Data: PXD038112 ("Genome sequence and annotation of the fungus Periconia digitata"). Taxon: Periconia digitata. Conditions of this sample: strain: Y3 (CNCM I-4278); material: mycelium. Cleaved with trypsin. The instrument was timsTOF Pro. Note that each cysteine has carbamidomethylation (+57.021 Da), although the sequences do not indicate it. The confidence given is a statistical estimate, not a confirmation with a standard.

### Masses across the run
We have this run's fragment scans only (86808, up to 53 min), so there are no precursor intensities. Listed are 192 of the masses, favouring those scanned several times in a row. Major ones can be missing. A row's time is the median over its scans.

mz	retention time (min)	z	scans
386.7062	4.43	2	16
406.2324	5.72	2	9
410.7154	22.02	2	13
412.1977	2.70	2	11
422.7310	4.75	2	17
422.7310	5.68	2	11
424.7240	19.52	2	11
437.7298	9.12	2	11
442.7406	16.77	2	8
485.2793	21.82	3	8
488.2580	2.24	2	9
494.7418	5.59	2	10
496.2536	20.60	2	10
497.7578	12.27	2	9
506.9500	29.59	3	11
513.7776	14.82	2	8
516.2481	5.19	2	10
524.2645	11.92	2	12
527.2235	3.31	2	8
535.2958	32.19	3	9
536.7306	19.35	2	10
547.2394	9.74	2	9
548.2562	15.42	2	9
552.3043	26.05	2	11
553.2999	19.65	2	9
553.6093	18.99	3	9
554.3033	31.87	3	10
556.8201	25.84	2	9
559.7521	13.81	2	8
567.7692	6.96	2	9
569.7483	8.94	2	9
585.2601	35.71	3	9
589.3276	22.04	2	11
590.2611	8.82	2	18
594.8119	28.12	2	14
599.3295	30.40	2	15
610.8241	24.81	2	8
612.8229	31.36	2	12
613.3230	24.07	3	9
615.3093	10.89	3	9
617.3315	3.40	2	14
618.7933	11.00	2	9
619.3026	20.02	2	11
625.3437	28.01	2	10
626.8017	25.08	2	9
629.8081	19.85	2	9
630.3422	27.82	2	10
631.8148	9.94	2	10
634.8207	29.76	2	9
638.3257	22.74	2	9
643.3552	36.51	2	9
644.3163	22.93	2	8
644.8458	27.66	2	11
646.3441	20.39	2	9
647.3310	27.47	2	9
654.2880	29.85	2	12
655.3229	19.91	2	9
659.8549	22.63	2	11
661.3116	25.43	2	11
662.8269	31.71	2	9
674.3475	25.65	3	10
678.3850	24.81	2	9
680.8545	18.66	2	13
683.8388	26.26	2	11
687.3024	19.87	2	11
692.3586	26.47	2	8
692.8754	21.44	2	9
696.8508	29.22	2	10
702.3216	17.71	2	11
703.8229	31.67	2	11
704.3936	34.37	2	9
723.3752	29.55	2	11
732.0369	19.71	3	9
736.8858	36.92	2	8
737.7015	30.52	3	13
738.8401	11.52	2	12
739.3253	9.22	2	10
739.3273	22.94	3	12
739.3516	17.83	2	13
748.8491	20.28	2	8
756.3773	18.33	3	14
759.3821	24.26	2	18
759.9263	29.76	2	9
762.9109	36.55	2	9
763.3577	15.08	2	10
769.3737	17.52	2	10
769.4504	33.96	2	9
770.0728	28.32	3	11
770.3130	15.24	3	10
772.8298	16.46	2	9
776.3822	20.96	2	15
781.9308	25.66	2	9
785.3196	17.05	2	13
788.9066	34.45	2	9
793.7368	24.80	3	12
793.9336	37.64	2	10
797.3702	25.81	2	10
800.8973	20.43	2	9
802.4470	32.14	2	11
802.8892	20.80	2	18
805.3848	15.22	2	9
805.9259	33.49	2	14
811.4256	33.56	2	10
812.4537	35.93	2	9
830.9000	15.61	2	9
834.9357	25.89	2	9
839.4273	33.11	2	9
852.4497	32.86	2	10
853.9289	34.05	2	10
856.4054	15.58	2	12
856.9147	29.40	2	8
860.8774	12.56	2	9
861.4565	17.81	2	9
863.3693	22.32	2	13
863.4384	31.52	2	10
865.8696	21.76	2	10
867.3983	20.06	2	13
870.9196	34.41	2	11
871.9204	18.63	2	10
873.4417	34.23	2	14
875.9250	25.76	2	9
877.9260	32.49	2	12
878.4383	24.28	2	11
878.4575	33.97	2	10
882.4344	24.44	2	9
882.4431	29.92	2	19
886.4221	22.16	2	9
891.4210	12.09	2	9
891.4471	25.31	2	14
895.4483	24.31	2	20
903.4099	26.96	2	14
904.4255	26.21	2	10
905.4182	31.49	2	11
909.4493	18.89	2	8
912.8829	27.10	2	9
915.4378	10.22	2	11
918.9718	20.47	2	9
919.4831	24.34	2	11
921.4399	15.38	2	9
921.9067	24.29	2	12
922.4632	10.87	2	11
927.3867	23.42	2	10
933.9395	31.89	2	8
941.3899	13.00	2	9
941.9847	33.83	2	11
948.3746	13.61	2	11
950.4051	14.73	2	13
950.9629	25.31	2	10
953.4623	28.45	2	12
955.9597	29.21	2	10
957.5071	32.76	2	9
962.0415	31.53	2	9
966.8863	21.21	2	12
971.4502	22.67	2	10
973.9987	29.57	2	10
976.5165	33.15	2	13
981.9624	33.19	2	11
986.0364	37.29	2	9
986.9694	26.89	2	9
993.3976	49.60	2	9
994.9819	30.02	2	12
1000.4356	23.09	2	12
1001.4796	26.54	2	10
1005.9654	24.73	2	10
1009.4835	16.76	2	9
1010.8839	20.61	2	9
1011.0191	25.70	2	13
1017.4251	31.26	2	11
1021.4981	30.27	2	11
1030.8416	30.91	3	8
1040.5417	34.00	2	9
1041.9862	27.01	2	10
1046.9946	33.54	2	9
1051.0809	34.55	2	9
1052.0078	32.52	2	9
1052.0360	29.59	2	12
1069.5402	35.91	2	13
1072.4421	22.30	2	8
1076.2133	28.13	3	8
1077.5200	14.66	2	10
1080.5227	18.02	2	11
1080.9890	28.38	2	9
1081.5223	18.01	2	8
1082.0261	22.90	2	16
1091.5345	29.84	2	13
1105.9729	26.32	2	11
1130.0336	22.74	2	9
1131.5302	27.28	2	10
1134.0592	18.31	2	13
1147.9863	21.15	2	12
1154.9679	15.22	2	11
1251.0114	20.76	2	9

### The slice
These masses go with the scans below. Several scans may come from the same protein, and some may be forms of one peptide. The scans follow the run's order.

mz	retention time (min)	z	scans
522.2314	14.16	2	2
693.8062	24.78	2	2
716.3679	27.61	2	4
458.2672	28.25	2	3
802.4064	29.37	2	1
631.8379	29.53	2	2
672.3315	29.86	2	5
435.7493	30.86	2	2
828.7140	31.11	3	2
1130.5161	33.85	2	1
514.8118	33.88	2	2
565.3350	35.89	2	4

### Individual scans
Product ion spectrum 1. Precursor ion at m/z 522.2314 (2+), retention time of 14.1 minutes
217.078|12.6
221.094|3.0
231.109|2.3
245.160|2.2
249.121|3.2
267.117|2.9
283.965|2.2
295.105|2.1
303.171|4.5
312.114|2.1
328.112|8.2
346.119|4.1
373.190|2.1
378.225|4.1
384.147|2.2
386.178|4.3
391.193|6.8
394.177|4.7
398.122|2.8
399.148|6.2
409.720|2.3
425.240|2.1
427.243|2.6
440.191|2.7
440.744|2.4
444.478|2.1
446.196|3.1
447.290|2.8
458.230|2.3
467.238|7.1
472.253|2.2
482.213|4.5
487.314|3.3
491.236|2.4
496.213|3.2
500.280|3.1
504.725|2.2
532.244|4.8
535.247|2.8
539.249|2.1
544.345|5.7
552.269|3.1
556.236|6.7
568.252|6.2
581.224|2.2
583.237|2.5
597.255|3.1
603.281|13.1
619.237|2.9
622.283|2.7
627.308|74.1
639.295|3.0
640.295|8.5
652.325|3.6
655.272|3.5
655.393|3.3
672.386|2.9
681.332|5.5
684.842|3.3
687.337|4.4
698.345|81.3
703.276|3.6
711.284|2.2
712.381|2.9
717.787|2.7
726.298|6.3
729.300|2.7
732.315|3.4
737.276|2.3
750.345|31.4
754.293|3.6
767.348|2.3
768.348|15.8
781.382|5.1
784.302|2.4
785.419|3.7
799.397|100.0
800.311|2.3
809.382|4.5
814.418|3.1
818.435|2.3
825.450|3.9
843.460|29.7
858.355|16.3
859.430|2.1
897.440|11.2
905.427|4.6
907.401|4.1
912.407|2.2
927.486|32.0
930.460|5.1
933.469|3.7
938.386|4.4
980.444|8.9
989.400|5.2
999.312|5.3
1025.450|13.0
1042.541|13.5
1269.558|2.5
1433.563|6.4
Sequence: DETAYGYPK - 0.95
Protein: Guanine nucleotide-binding protein subunit beta-like protein (PDIGIT_LOCUS3301, A0A9W4U5K9)
Explained peaks:
627.31 y5
698.35 y6 +A
799.40 y7 +T
346.12 b3 +DET
800.31 b7
681.33 y6-17
781.38 y7-18
391.19 y7-18^2
328.11 b3-18
399.15 b4-18
619.24 b6-18
217.08 a2

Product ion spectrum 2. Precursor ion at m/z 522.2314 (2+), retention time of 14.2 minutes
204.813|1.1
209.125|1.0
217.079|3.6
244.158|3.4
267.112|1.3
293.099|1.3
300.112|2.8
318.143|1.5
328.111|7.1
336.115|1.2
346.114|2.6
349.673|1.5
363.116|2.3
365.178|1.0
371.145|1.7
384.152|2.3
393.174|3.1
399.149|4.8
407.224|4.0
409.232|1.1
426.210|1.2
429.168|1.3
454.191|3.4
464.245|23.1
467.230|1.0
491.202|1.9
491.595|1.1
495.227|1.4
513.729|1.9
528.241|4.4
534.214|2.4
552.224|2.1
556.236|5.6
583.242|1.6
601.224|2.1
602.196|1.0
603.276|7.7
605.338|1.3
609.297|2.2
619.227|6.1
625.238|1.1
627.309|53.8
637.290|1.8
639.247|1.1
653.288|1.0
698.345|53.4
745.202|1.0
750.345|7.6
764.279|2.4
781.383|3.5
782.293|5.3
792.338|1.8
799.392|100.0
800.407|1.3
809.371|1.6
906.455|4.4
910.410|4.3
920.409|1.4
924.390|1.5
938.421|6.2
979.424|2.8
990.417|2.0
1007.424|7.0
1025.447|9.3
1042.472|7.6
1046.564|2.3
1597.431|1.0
Same precursor as scan 1 and at about the same time. Shared peaks include scan 1's y5, y6 and y7.
Sequence: DETAYGYPK - 0.99
Protein: Guanine nucleotide-binding protein subunit beta-like protein (PDIGIT_LOCUS3301, A0A9W4U5K9)
Explained peaks:
407.22 y3 +YPK
464.25 y4 +G
627.31 y5 +Y
698.35 y6 +A
349.67 y6^2
799.39 y7 +T
781.38 y7-18
910.41 y8-18
328.11 b3-18
399.15 b4-18
619.23 b6-18
782.29 b7-18
217.08 a2
318.14 int. GYP
384.15 int. YGY
393.17 int. TAYG

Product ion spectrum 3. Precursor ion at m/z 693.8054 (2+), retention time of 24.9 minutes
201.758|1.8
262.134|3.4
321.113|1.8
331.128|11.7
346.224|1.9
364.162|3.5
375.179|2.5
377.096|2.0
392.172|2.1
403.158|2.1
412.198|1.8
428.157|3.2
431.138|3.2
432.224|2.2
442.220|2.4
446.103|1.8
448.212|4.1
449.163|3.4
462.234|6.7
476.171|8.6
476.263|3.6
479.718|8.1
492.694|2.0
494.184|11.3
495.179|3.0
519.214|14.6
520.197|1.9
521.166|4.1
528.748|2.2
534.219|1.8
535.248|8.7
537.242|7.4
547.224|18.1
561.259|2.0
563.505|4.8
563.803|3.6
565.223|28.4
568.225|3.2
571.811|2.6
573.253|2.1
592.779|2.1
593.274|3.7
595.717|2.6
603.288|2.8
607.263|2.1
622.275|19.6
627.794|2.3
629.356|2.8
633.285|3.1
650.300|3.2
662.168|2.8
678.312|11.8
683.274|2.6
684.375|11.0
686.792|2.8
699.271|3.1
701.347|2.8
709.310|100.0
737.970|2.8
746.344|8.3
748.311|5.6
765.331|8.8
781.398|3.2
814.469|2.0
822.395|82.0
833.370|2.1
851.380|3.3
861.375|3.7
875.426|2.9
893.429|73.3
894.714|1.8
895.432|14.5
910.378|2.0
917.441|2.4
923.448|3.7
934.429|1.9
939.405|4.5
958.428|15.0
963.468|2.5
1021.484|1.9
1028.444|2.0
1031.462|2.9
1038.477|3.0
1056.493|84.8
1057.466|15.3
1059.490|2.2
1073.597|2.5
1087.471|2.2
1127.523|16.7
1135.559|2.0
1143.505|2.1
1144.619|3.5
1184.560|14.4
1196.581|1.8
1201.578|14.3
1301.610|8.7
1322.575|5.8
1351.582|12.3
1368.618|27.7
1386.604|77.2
Sequence: SDGAYALSSSWDK - 0.99
Protein: Guanine nucleotide-binding protein subunit beta-like protein (PDIGIT_LOCUS3301, A0A9W4U5K9)
Explained peaks:
262.13 y2 +DK
448.21 y3 +W
535.25 y4 +S
622.28 y5 +S
709.31 y6 +S
822.40 y7 +L
893.43 y8 +A
1056.49 y9 +Y
528.75 y9^2
1127.52 y10 +A
1184.56 y11 +G
592.78 y11^2
650.30 y12^2 +D
331.13 b4
494.18 b5 +Y
565.22 b6 +A
678.31 b7 +L
765.33 b8 +S
939.41 b10 +SS
875.43 y8-18
1038.48 y9-18
476.17 b5-18
547.22 b6-18
1386.60 parent

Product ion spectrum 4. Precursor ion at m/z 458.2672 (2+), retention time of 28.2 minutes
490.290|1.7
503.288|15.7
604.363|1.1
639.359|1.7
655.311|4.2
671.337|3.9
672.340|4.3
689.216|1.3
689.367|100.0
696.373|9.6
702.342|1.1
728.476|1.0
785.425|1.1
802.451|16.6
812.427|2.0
Sequence: IIWNLTR - 0.95
Protein: Guanine nucleotide-binding protein subunit beta-like protein (PDIGIT_LOCUS3301, A0A9W4U5K9)
Explained peaks:
503.29 y4
689.37 y5 +W
802.45 y6 +I
672.34 y5-17
785.43 y6-17

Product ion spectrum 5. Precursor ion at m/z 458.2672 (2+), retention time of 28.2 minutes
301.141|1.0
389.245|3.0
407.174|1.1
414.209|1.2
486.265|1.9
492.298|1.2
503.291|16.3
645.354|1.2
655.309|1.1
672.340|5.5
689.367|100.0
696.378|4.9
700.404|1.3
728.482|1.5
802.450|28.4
The same precursor as scan 4 and at about the same time. Shared peaks include scan 4's y4, y5 and y6.
Sequence: IIWNLTR - 0.99
Protein: Guanine nucleotide-binding protein subunit beta-like protein (PDIGIT_LOCUS3301, A0A9W4U5K9)
Explained peaks:
389.25 y3 +LTR
503.29 y4 +N
689.37 y5 +W
802.45 y6 +I
486.27 y4-17
672.34 y5-17

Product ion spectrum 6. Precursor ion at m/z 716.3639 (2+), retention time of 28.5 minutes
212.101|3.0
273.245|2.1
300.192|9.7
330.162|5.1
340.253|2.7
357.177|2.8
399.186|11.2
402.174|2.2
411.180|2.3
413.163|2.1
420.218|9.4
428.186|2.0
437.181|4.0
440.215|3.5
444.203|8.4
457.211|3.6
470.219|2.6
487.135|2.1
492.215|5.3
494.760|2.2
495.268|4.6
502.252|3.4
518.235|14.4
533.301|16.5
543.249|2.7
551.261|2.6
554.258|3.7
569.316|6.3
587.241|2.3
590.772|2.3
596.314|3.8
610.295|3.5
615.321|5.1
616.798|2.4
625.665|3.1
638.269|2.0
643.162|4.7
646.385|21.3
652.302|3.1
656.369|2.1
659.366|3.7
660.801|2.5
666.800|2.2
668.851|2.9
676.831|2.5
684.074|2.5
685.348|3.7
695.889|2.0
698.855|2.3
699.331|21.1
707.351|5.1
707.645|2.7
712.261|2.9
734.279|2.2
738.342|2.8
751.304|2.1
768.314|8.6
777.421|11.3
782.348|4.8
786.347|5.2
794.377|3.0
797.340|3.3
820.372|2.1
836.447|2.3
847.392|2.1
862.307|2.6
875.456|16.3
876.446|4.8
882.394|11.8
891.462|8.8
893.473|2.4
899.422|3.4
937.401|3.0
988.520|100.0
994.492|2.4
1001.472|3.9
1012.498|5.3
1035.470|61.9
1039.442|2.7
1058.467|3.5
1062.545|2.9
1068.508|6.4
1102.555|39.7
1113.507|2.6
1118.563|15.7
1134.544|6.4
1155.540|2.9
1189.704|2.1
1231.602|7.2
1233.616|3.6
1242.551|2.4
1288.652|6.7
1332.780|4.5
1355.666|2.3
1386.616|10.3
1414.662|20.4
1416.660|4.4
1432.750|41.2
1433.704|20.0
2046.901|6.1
Sequence: SLENPNMLLSASR - 0.99
Protein: Guanine nucleotide-binding protein subunit beta-like protein (PDIGIT_LOCUS3301, A0A9W4U5K9)
Explained peaks:
420.22 y4
533.30 y5 +L
646.39 y6 +L
777.42 y7 +M
891.46 y8 +N
988.52 y9 +P
494.76 y9^2
1102.56 y10 +N
1231.60 y11 +E
330.16 b3 +SLE
444.20 b4 +N
786.35 b7 +PNM
899.42 b8 +L
1012.50 b9 +L
638.27 b6-17
768.31 b7-18
882.39 b8-17
994.49 b9-18
707.35 parent-18^2

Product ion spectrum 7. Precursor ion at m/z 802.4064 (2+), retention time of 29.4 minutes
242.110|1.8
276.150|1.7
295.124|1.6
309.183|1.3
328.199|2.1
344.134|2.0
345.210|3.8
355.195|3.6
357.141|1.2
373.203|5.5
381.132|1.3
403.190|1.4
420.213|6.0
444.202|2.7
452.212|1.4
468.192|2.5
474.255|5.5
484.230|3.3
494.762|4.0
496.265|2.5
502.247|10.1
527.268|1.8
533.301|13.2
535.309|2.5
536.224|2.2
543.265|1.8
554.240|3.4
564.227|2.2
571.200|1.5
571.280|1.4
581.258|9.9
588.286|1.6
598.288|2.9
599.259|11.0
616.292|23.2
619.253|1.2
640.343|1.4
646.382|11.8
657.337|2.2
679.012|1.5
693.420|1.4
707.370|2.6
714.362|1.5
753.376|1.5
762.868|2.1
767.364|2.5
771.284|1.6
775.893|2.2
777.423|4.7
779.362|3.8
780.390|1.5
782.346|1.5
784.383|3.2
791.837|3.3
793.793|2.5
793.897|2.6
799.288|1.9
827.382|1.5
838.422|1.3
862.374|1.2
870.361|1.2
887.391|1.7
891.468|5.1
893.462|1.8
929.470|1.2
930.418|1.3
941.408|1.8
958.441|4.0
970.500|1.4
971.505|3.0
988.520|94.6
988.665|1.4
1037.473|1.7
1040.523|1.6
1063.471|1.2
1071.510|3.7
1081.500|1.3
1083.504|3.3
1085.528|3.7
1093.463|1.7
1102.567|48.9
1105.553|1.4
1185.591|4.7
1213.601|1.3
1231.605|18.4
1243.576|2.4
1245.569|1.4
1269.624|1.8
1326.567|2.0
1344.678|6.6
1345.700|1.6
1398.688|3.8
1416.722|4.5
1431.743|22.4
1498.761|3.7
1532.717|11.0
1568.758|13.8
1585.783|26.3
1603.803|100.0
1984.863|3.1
Compared with scan 6, this peptide measures about 172.09 Da heavier. Shared peaks include that scan's y5, y6, y7, y8, y9, y9^2, y10 and y11. Shifted by that mass: that scan's b3 to 502.25 (b5 here), b4 to 616.29 (b6 here), b7 to 958.44 (b9 here), b8 to 1071.51 (b10 here).
Sequence: ATSLENPNMLLSASR - 0.99
Protein: Guanine nucleotide-binding protein subunit beta-like protein (PDIGIT_LOCUS3301, A0A9W4U5K9)
Explained peaks:
420.21 y4
533.30 y5 +L
646.38 y6 +L
777.42 y7 +M
891.47 y8 +N
988.52 y9 +P
494.76 y9^2
1102.57 y10 +N
1231.61 y11 +E
1344.68 y12 +L
1431.74 y13 +S
373.20 b4
502.25 b5 +E
616.29 b6 +N
827.38 b8 +PN
958.44 b9 +M
1071.51 b10 +L
403.19 y4-17
970.50 y9-18
971.51 y9-17
1085.53 y10-17
543.27 y10-17^2
1213.60 y11-18
707.37 y13-18^2
242.11 b3-18
355.20 b4-18
484.23 b5-18
598.29 b6-18
599.26 b6-17
941.41 b9-17
345.21 a4
474.26 a5
793.90 parent-17^2
1603.80 parent

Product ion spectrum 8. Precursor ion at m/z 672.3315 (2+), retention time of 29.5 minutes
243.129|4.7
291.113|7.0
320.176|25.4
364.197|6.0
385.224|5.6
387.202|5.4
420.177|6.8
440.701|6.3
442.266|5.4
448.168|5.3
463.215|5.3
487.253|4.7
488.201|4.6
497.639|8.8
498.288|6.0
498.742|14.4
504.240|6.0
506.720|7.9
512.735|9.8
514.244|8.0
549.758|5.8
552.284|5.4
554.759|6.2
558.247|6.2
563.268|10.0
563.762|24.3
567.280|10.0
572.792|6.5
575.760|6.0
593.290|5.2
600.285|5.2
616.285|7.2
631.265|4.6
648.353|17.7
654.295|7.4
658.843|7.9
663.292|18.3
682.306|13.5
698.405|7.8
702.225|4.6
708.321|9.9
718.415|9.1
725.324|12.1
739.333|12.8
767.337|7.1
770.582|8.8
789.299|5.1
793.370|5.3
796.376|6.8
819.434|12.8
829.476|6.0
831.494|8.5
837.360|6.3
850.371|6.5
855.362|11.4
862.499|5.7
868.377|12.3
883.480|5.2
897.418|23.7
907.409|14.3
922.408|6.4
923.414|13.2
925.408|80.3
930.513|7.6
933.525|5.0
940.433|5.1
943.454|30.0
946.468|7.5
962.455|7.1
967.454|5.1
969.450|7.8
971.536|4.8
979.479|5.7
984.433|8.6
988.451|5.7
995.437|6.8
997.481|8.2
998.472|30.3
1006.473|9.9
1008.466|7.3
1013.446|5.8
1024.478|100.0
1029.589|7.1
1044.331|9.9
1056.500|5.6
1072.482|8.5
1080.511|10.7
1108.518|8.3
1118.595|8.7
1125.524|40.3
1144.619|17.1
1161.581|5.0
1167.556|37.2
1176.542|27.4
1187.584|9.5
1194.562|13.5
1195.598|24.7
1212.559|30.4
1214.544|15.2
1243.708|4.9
Sequence: GTLEGHSGWVTSL - 0.99
Protein: Guanine nucleotide-binding protein subunit beta-like protein (PDIGIT_LOCUS3301, A0A9W4U5K9)
Explained peaks:
320.18 y3 +TSL
943.45 y9
1072.48 y10 +E
593.29 y11^2 +L
682.31 b7
739.33 b8 +G
925.41 b9 +W
463.22 b9^2
1024.48 b10 +V
512.74 b10^2
1125.52 b11 +T
563.27 b11^2
1212.56 b12 +S
1167.56 y11-18
907.41 b9-18
1006.47 b10-18
1194.56 b12-18
897.42 a9
387.20 int. WVT

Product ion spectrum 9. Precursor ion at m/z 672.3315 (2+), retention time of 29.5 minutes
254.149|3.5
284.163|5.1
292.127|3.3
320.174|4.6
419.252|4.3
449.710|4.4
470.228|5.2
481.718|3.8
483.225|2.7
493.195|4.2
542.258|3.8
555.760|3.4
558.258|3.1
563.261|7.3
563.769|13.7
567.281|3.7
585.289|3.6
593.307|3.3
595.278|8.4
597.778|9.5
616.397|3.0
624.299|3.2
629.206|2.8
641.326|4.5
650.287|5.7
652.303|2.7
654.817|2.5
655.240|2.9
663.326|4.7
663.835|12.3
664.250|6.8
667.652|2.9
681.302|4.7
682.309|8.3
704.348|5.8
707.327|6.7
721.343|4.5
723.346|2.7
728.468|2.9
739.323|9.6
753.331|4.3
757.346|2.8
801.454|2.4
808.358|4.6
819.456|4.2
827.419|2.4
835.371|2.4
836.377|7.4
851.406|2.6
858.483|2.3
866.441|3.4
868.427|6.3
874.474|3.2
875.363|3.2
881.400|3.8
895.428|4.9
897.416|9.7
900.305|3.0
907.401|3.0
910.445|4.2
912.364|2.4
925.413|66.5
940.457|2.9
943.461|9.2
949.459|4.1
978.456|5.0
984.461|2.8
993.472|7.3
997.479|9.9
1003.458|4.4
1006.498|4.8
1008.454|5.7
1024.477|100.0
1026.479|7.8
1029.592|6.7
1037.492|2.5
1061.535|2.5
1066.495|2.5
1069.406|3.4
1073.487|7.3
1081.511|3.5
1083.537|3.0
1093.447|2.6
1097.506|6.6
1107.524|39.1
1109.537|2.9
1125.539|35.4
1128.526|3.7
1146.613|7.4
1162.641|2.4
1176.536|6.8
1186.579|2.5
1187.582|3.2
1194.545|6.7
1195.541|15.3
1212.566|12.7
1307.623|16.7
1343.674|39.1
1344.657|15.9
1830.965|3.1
The same precursor as scan 8 and at about the same time. Shared peaks include scan 8's b7, b8, b9, b10, b11, b11^2, b12 and y9.
Sequence: GTLEGHSGWVTSL - 0.99
Protein: Guanine nucleotide-binding protein subunit beta-like protein (PDIGIT_LOCUS3301, A0A9W4U5K9)
Explained peaks:
419.25 y4
943.46 y9
593.31 y11^2 +LE
595.28 b6
682.31 b7 +S
739.32 b8 +G
925.41 b9 +W
1024.48 b10 +V
1125.54 b11 +T
563.26 b11^2
1212.57 b12 +S
868.43 y8-18
254.15 b3-18
907.40 b9-18
1107.52 b11-18
1194.55 b12-18
597.78 b12-18^2
897.42 a9
663.33 parent-18^2

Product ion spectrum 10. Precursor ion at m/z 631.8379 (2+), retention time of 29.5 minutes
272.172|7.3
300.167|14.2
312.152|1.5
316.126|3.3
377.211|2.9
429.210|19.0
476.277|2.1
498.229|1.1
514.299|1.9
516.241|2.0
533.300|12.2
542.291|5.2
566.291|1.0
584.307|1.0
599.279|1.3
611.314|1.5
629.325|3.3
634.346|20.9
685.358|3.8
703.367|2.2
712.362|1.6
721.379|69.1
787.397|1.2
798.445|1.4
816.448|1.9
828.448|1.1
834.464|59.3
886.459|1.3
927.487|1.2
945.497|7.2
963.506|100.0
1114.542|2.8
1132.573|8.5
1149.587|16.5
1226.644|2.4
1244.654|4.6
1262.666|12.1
Sequence: LWELSTGVTTR - 0.99
Protein: Guanine nucleotide-binding protein subunit beta-like protein (PDIGIT_LOCUS3301, A0A9W4U5K9)
Explained peaks:
377.21 y3 +TTR
476.28 y4 +V
533.30 y5 +G
634.35 y6 +T
721.38 y7 +S
834.46 y8 +L
963.51 y9 +E
1149.59 y10 +W
300.17 b2 +LW
429.21 b3 +E
542.29 b4 +L
629.33 b5 +S
787.40 b7 +TG
886.46 b8 +V
703.37 y7-18
816.45 y8-18
945.50 y9-18
566.29 y10-18^2
611.31 b5-18
712.36 b6-18
272.17 a2
514.30 a4
1262.67 parent
316.13 int. WE
516.24 int. WELS

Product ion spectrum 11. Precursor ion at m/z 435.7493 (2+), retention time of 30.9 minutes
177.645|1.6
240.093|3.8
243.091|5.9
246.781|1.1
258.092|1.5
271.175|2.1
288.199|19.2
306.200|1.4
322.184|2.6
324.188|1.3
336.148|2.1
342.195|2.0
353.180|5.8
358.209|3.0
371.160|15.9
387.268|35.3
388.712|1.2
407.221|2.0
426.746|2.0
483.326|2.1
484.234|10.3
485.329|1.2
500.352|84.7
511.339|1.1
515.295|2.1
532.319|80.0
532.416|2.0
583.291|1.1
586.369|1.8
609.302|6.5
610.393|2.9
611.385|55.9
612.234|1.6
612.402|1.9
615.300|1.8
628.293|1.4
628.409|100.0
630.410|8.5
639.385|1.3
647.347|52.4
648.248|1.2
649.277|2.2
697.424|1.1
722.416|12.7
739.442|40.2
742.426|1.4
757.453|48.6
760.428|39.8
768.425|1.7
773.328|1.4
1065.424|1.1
Sequence: (+42.01)-AEQLVLR - 0.99
Protein: Guanine nucleotide-binding protein subunit beta-like protein (PDIGIT_LOCUS3301, A0A9W4U5K9)
Explained peaks:
288.20 y2 +LR
387.27 y3 +V
500.35 y4 +L
628.41 y5 +Q
757.45 y6 +E
243.09 b2 +(+42.01)-AE
371.16 b3 +Q
484.23 b4 +L
271.18 y2-17
483.33 y4-17
611.39 y5-17
306.20 y5-17^2
739.44 y6-18
426.75 parent-18^2

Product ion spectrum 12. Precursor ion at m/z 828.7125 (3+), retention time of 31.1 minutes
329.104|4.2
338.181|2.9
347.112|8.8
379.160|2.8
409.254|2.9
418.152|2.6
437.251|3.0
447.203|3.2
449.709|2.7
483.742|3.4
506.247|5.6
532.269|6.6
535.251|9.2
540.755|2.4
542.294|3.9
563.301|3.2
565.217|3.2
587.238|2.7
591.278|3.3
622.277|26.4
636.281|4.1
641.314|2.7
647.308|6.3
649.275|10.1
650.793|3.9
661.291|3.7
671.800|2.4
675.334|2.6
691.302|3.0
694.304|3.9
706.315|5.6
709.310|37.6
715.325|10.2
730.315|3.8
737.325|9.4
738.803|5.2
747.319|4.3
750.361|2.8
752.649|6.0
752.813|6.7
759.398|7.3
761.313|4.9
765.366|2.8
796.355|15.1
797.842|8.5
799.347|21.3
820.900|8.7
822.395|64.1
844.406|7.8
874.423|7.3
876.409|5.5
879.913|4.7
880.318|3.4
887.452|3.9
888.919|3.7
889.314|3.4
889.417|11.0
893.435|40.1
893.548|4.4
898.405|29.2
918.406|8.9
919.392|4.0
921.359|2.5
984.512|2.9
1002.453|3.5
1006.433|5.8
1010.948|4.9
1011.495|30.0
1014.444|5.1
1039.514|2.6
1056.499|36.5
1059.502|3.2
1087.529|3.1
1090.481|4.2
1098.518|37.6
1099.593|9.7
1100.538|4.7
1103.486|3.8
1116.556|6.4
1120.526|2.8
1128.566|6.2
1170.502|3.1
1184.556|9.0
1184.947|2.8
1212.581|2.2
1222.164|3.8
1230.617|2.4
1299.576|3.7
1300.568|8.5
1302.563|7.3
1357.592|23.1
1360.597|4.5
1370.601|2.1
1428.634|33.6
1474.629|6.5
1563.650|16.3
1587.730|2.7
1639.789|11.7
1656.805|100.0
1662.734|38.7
Relative to scan 3, this peptide measures about 1097.52 Da heavier. The peaks in common include scan 3's y4, y5, y6, y7, y8, y9 and y11. Shifted by that mass: that scan's b4 to 1428.63 (b14 here), b6 to 1662.73 (b16 here).
Sequence: SHIVSDCVISSDGAYALSSSWDK - 0.99
Protein: Guanine nucleotide-binding protein subunit beta-like protein (PDIGIT_LOCUS3301, A0A9W4U5K9)
Explained peaks:
535.25 y4
622.28 y5 +S
709.31 y6 +S
822.40 y7 +L
893.44 y8 +A
1056.50 y9 +Y
1184.56 y11 +GA
1299.58 y12 +D
737.33 y14^2 +SS
338.18 b3 +SHI
437.25 b4 +V
799.35 b7 +SDC
898.41 b8 +V
449.71 b8^2
1011.50 b9 +I
506.25 b9^2
1098.52 b10 +S
1300.57 b12 +SD
650.79 b12^2
1357.59 b13 +G
1428.63 b14 +A
796.36 b15^2 +Y
1662.73 b16 +A
691.30 y6-18
876.41 y8-17
540.76 b10-18^2
409.25 a4

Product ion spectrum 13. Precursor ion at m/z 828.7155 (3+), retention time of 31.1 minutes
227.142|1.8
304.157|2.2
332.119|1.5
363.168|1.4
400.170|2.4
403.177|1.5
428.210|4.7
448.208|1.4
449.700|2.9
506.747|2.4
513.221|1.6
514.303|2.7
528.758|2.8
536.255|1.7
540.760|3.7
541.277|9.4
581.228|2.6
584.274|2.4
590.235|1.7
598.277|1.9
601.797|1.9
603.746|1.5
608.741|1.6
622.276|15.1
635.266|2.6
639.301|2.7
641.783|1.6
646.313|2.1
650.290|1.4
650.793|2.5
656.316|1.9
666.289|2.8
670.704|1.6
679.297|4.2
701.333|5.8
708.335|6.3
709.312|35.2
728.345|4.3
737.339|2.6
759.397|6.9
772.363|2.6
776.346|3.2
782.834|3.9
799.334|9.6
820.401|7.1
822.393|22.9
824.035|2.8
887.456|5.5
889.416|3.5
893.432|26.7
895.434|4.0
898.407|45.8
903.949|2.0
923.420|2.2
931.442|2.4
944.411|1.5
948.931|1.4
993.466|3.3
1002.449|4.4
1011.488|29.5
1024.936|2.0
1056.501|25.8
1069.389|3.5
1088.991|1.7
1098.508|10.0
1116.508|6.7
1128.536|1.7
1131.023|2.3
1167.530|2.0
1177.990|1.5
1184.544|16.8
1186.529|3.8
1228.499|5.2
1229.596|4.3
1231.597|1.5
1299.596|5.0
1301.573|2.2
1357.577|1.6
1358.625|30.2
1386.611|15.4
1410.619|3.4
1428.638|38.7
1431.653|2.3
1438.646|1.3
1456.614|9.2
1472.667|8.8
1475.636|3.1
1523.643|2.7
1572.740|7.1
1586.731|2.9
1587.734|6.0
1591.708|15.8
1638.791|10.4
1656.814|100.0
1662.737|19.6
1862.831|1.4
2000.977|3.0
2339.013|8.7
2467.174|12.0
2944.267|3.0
The same precursor as scan 12 and at about the same time. Shared peaks include that scan's y5, y6, y7, y8, y9, y11, y12 and y14^2.
Sequence: SHIVSDCVISSDGAYALSSSWDK - 0.99
Protein: Guanine nucleotide-binding protein subunit beta-like protein (PDIGIT_LOCUS3301, A0A9W4U5K9)
Explained peaks:
622.28 y5
709.31 y6 +S
822.39 y7 +L
893.43 y8 +A
1056.50 y9 +Y
528.76 y9^2
1184.54 y11 +GA
1299.60 y12 +D
650.29 y12^2
1386.61 y13 +S
737.34 y14^2 +S
1586.73 y15 +I
923.42 y17^2 +CV
639.30 b6
799.33 b7 +C
400.17 b7^2
898.41 b8 +V
449.70 b8^2
1011.49 b9 +I
1098.51 b10 +S
650.79 b12^2 +SD
679.30 b13^2 +G
1428.64 b14 +A
1591.71 b15 +Y
1662.74 b16 +A
1862.83 b18 +LS
1456.61 y14-17
993.47 b9-18
540.76 b10-18^2
1167.53 b11-18
584.27 b11-18^2
641.78 b12-18^2
1410.62 b14-18

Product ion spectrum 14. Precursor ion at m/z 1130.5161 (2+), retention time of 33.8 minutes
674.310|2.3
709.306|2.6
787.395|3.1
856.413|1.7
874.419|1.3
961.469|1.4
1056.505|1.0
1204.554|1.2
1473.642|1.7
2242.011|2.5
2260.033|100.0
Relative to scan 12, the neutral mass is about 224.10 Da lighter. Recurring here: that scan's y6 and y9. Moved by the same mass: scan 12's b8 to 674.31 (b6 here), b9 to 787.40 (b7 here), b10 to 874.42 (b8 here), b14 to 1204.55 (b12 here).
Sequence: IVSDCVISSDGAYALSSSWDK - 0.90
Protein: Guanine nucleotide-binding protein subunit beta-like protein (PDIGIT_LOCUS3301, A0A9W4U5K9)
Explained peaks:
709.31 y6
1056.51 y9 +YAL
1473.64 y14
674.31 b6
787.40 b7 +I
874.42 b8 +S
961.47 b9 +S
1204.55 b12 +DGA
856.41 b8-18
2260.03 parent

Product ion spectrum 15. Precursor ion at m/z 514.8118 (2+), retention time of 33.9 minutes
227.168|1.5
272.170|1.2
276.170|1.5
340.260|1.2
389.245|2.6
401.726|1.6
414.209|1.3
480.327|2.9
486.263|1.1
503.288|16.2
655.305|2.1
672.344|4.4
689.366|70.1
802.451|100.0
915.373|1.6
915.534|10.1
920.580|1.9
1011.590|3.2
Against scan 4, this peptide measures about 113.09 Da heavier. Recurring here: scan 4's y4, y5 and y6.
Sequence: LIIWNLTR - 0.99
Protein: Guanine nucleotide-binding protein subunit beta-like protein (PDIGIT_LOCUS3301, A0A9W4U5K9)
Explained peaks:
276.17 y2 +TR
389.25 y3 +L
503.29 y4 +N
689.37 y5 +W
802.45 y6 +I
401.73 y6^2
915.53 y7 +I
340.26 b3 +LII
486.26 y4-17
672.34 y5-17
414.21 int. IWN

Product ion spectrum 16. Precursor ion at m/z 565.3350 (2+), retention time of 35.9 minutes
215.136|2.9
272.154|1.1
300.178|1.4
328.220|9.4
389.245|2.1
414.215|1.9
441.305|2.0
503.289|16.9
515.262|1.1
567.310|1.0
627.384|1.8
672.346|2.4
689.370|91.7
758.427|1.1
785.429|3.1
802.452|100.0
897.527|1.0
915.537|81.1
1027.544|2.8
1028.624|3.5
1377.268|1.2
Compared with scan 15, this peptide measures about 101.05 Da heavier. Recurring here: that scan's y3, y4, y5, y6 and y7. Shifted by that mass: that scan's b3 to 441.31 (b4 here).
Sequence: TLIIWNLTR - 0.99
Protein: Guanine nucleotide-binding protein subunit beta-like protein (PDIGIT_LOCUS3301, A0A9W4U5K9)
Explained peaks:
389.25 y3 +LTR
503.29 y4 +N
689.37 y5 +W
802.45 y6 +I
915.54 y7 +I
1028.62 y8 +L
215.14 b2 +TL
328.22 b3 +I
441.31 b4 +I
627.38 b5 +W
672.35 y5-17
785.43 y6-17
897.53 y7-18
515.26 int. WNLT

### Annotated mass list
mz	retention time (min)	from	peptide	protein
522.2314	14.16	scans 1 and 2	DETAYGYPK	Guanine nucleotide-binding protein subunit beta-like protein (A0A9W4U5K9)
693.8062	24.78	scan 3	SDGAYALSSSWDK	Guanine nucleotide-binding protein subunit beta-like protein (A0A9W4U5K9)
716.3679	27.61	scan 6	SLENPNMLLSASR	Guanine nucleotide-binding protein subunit beta-like protein (A0A9W4U5K9)
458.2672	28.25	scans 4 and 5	IIWNLTR	Guanine nucleotide-binding protein subunit beta-like protein (A0A9W4U5K9)
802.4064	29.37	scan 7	ATSLENPNMLLSASR	Guanine nucleotide-binding protein subunit beta-like protein (A0A9W4U5K9)
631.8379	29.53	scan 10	LWELSTGVTTR	Guanine nucleotide-binding protein subunit beta-like protein (A0A9W4U5K9)
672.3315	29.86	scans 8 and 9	GTLEGHSGWVTSL	Guanine nucleotide-binding protein subunit beta-like protein (A0A9W4U5K9)
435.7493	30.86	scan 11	(+42.01)-AEQLVLR	Guanine nucleotide-binding protein subunit beta-like protein (A0A9W4U5K9)
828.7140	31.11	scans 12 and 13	SHIVSDCVISSDGAYALSSSWDK	Guanine nucleotide-binding protein subunit beta-like protein (A0A9W4U5K9)
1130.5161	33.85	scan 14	IVSDCVISSDGAYALSSSWDK	Guanine nucleotide-binding protein subunit beta-like protein (A0A9W4U5K9)
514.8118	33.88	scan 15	LIIWNLTR	Guanine nucleotide-binding protein subunit beta-like protein (A0A9W4U5K9)
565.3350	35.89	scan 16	TLIIWNLTR	Guanine nucleotide-binding protein subunit beta-like protein (A0A9W4U5K9)

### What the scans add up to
- Scans 1, 2, 3, 4, 5, 6, 7, 8, 9, 10, 11, 12, 13, 14, 15 and 16: 12 peptides of Guanine nucleotide-binding protein subunit beta-like protein (PDIGIT_LOCUS3301, A0A9W4U5K9). These scans cover residues 2-36, 39-56, 63-85 and 89-99 of its 316 residues.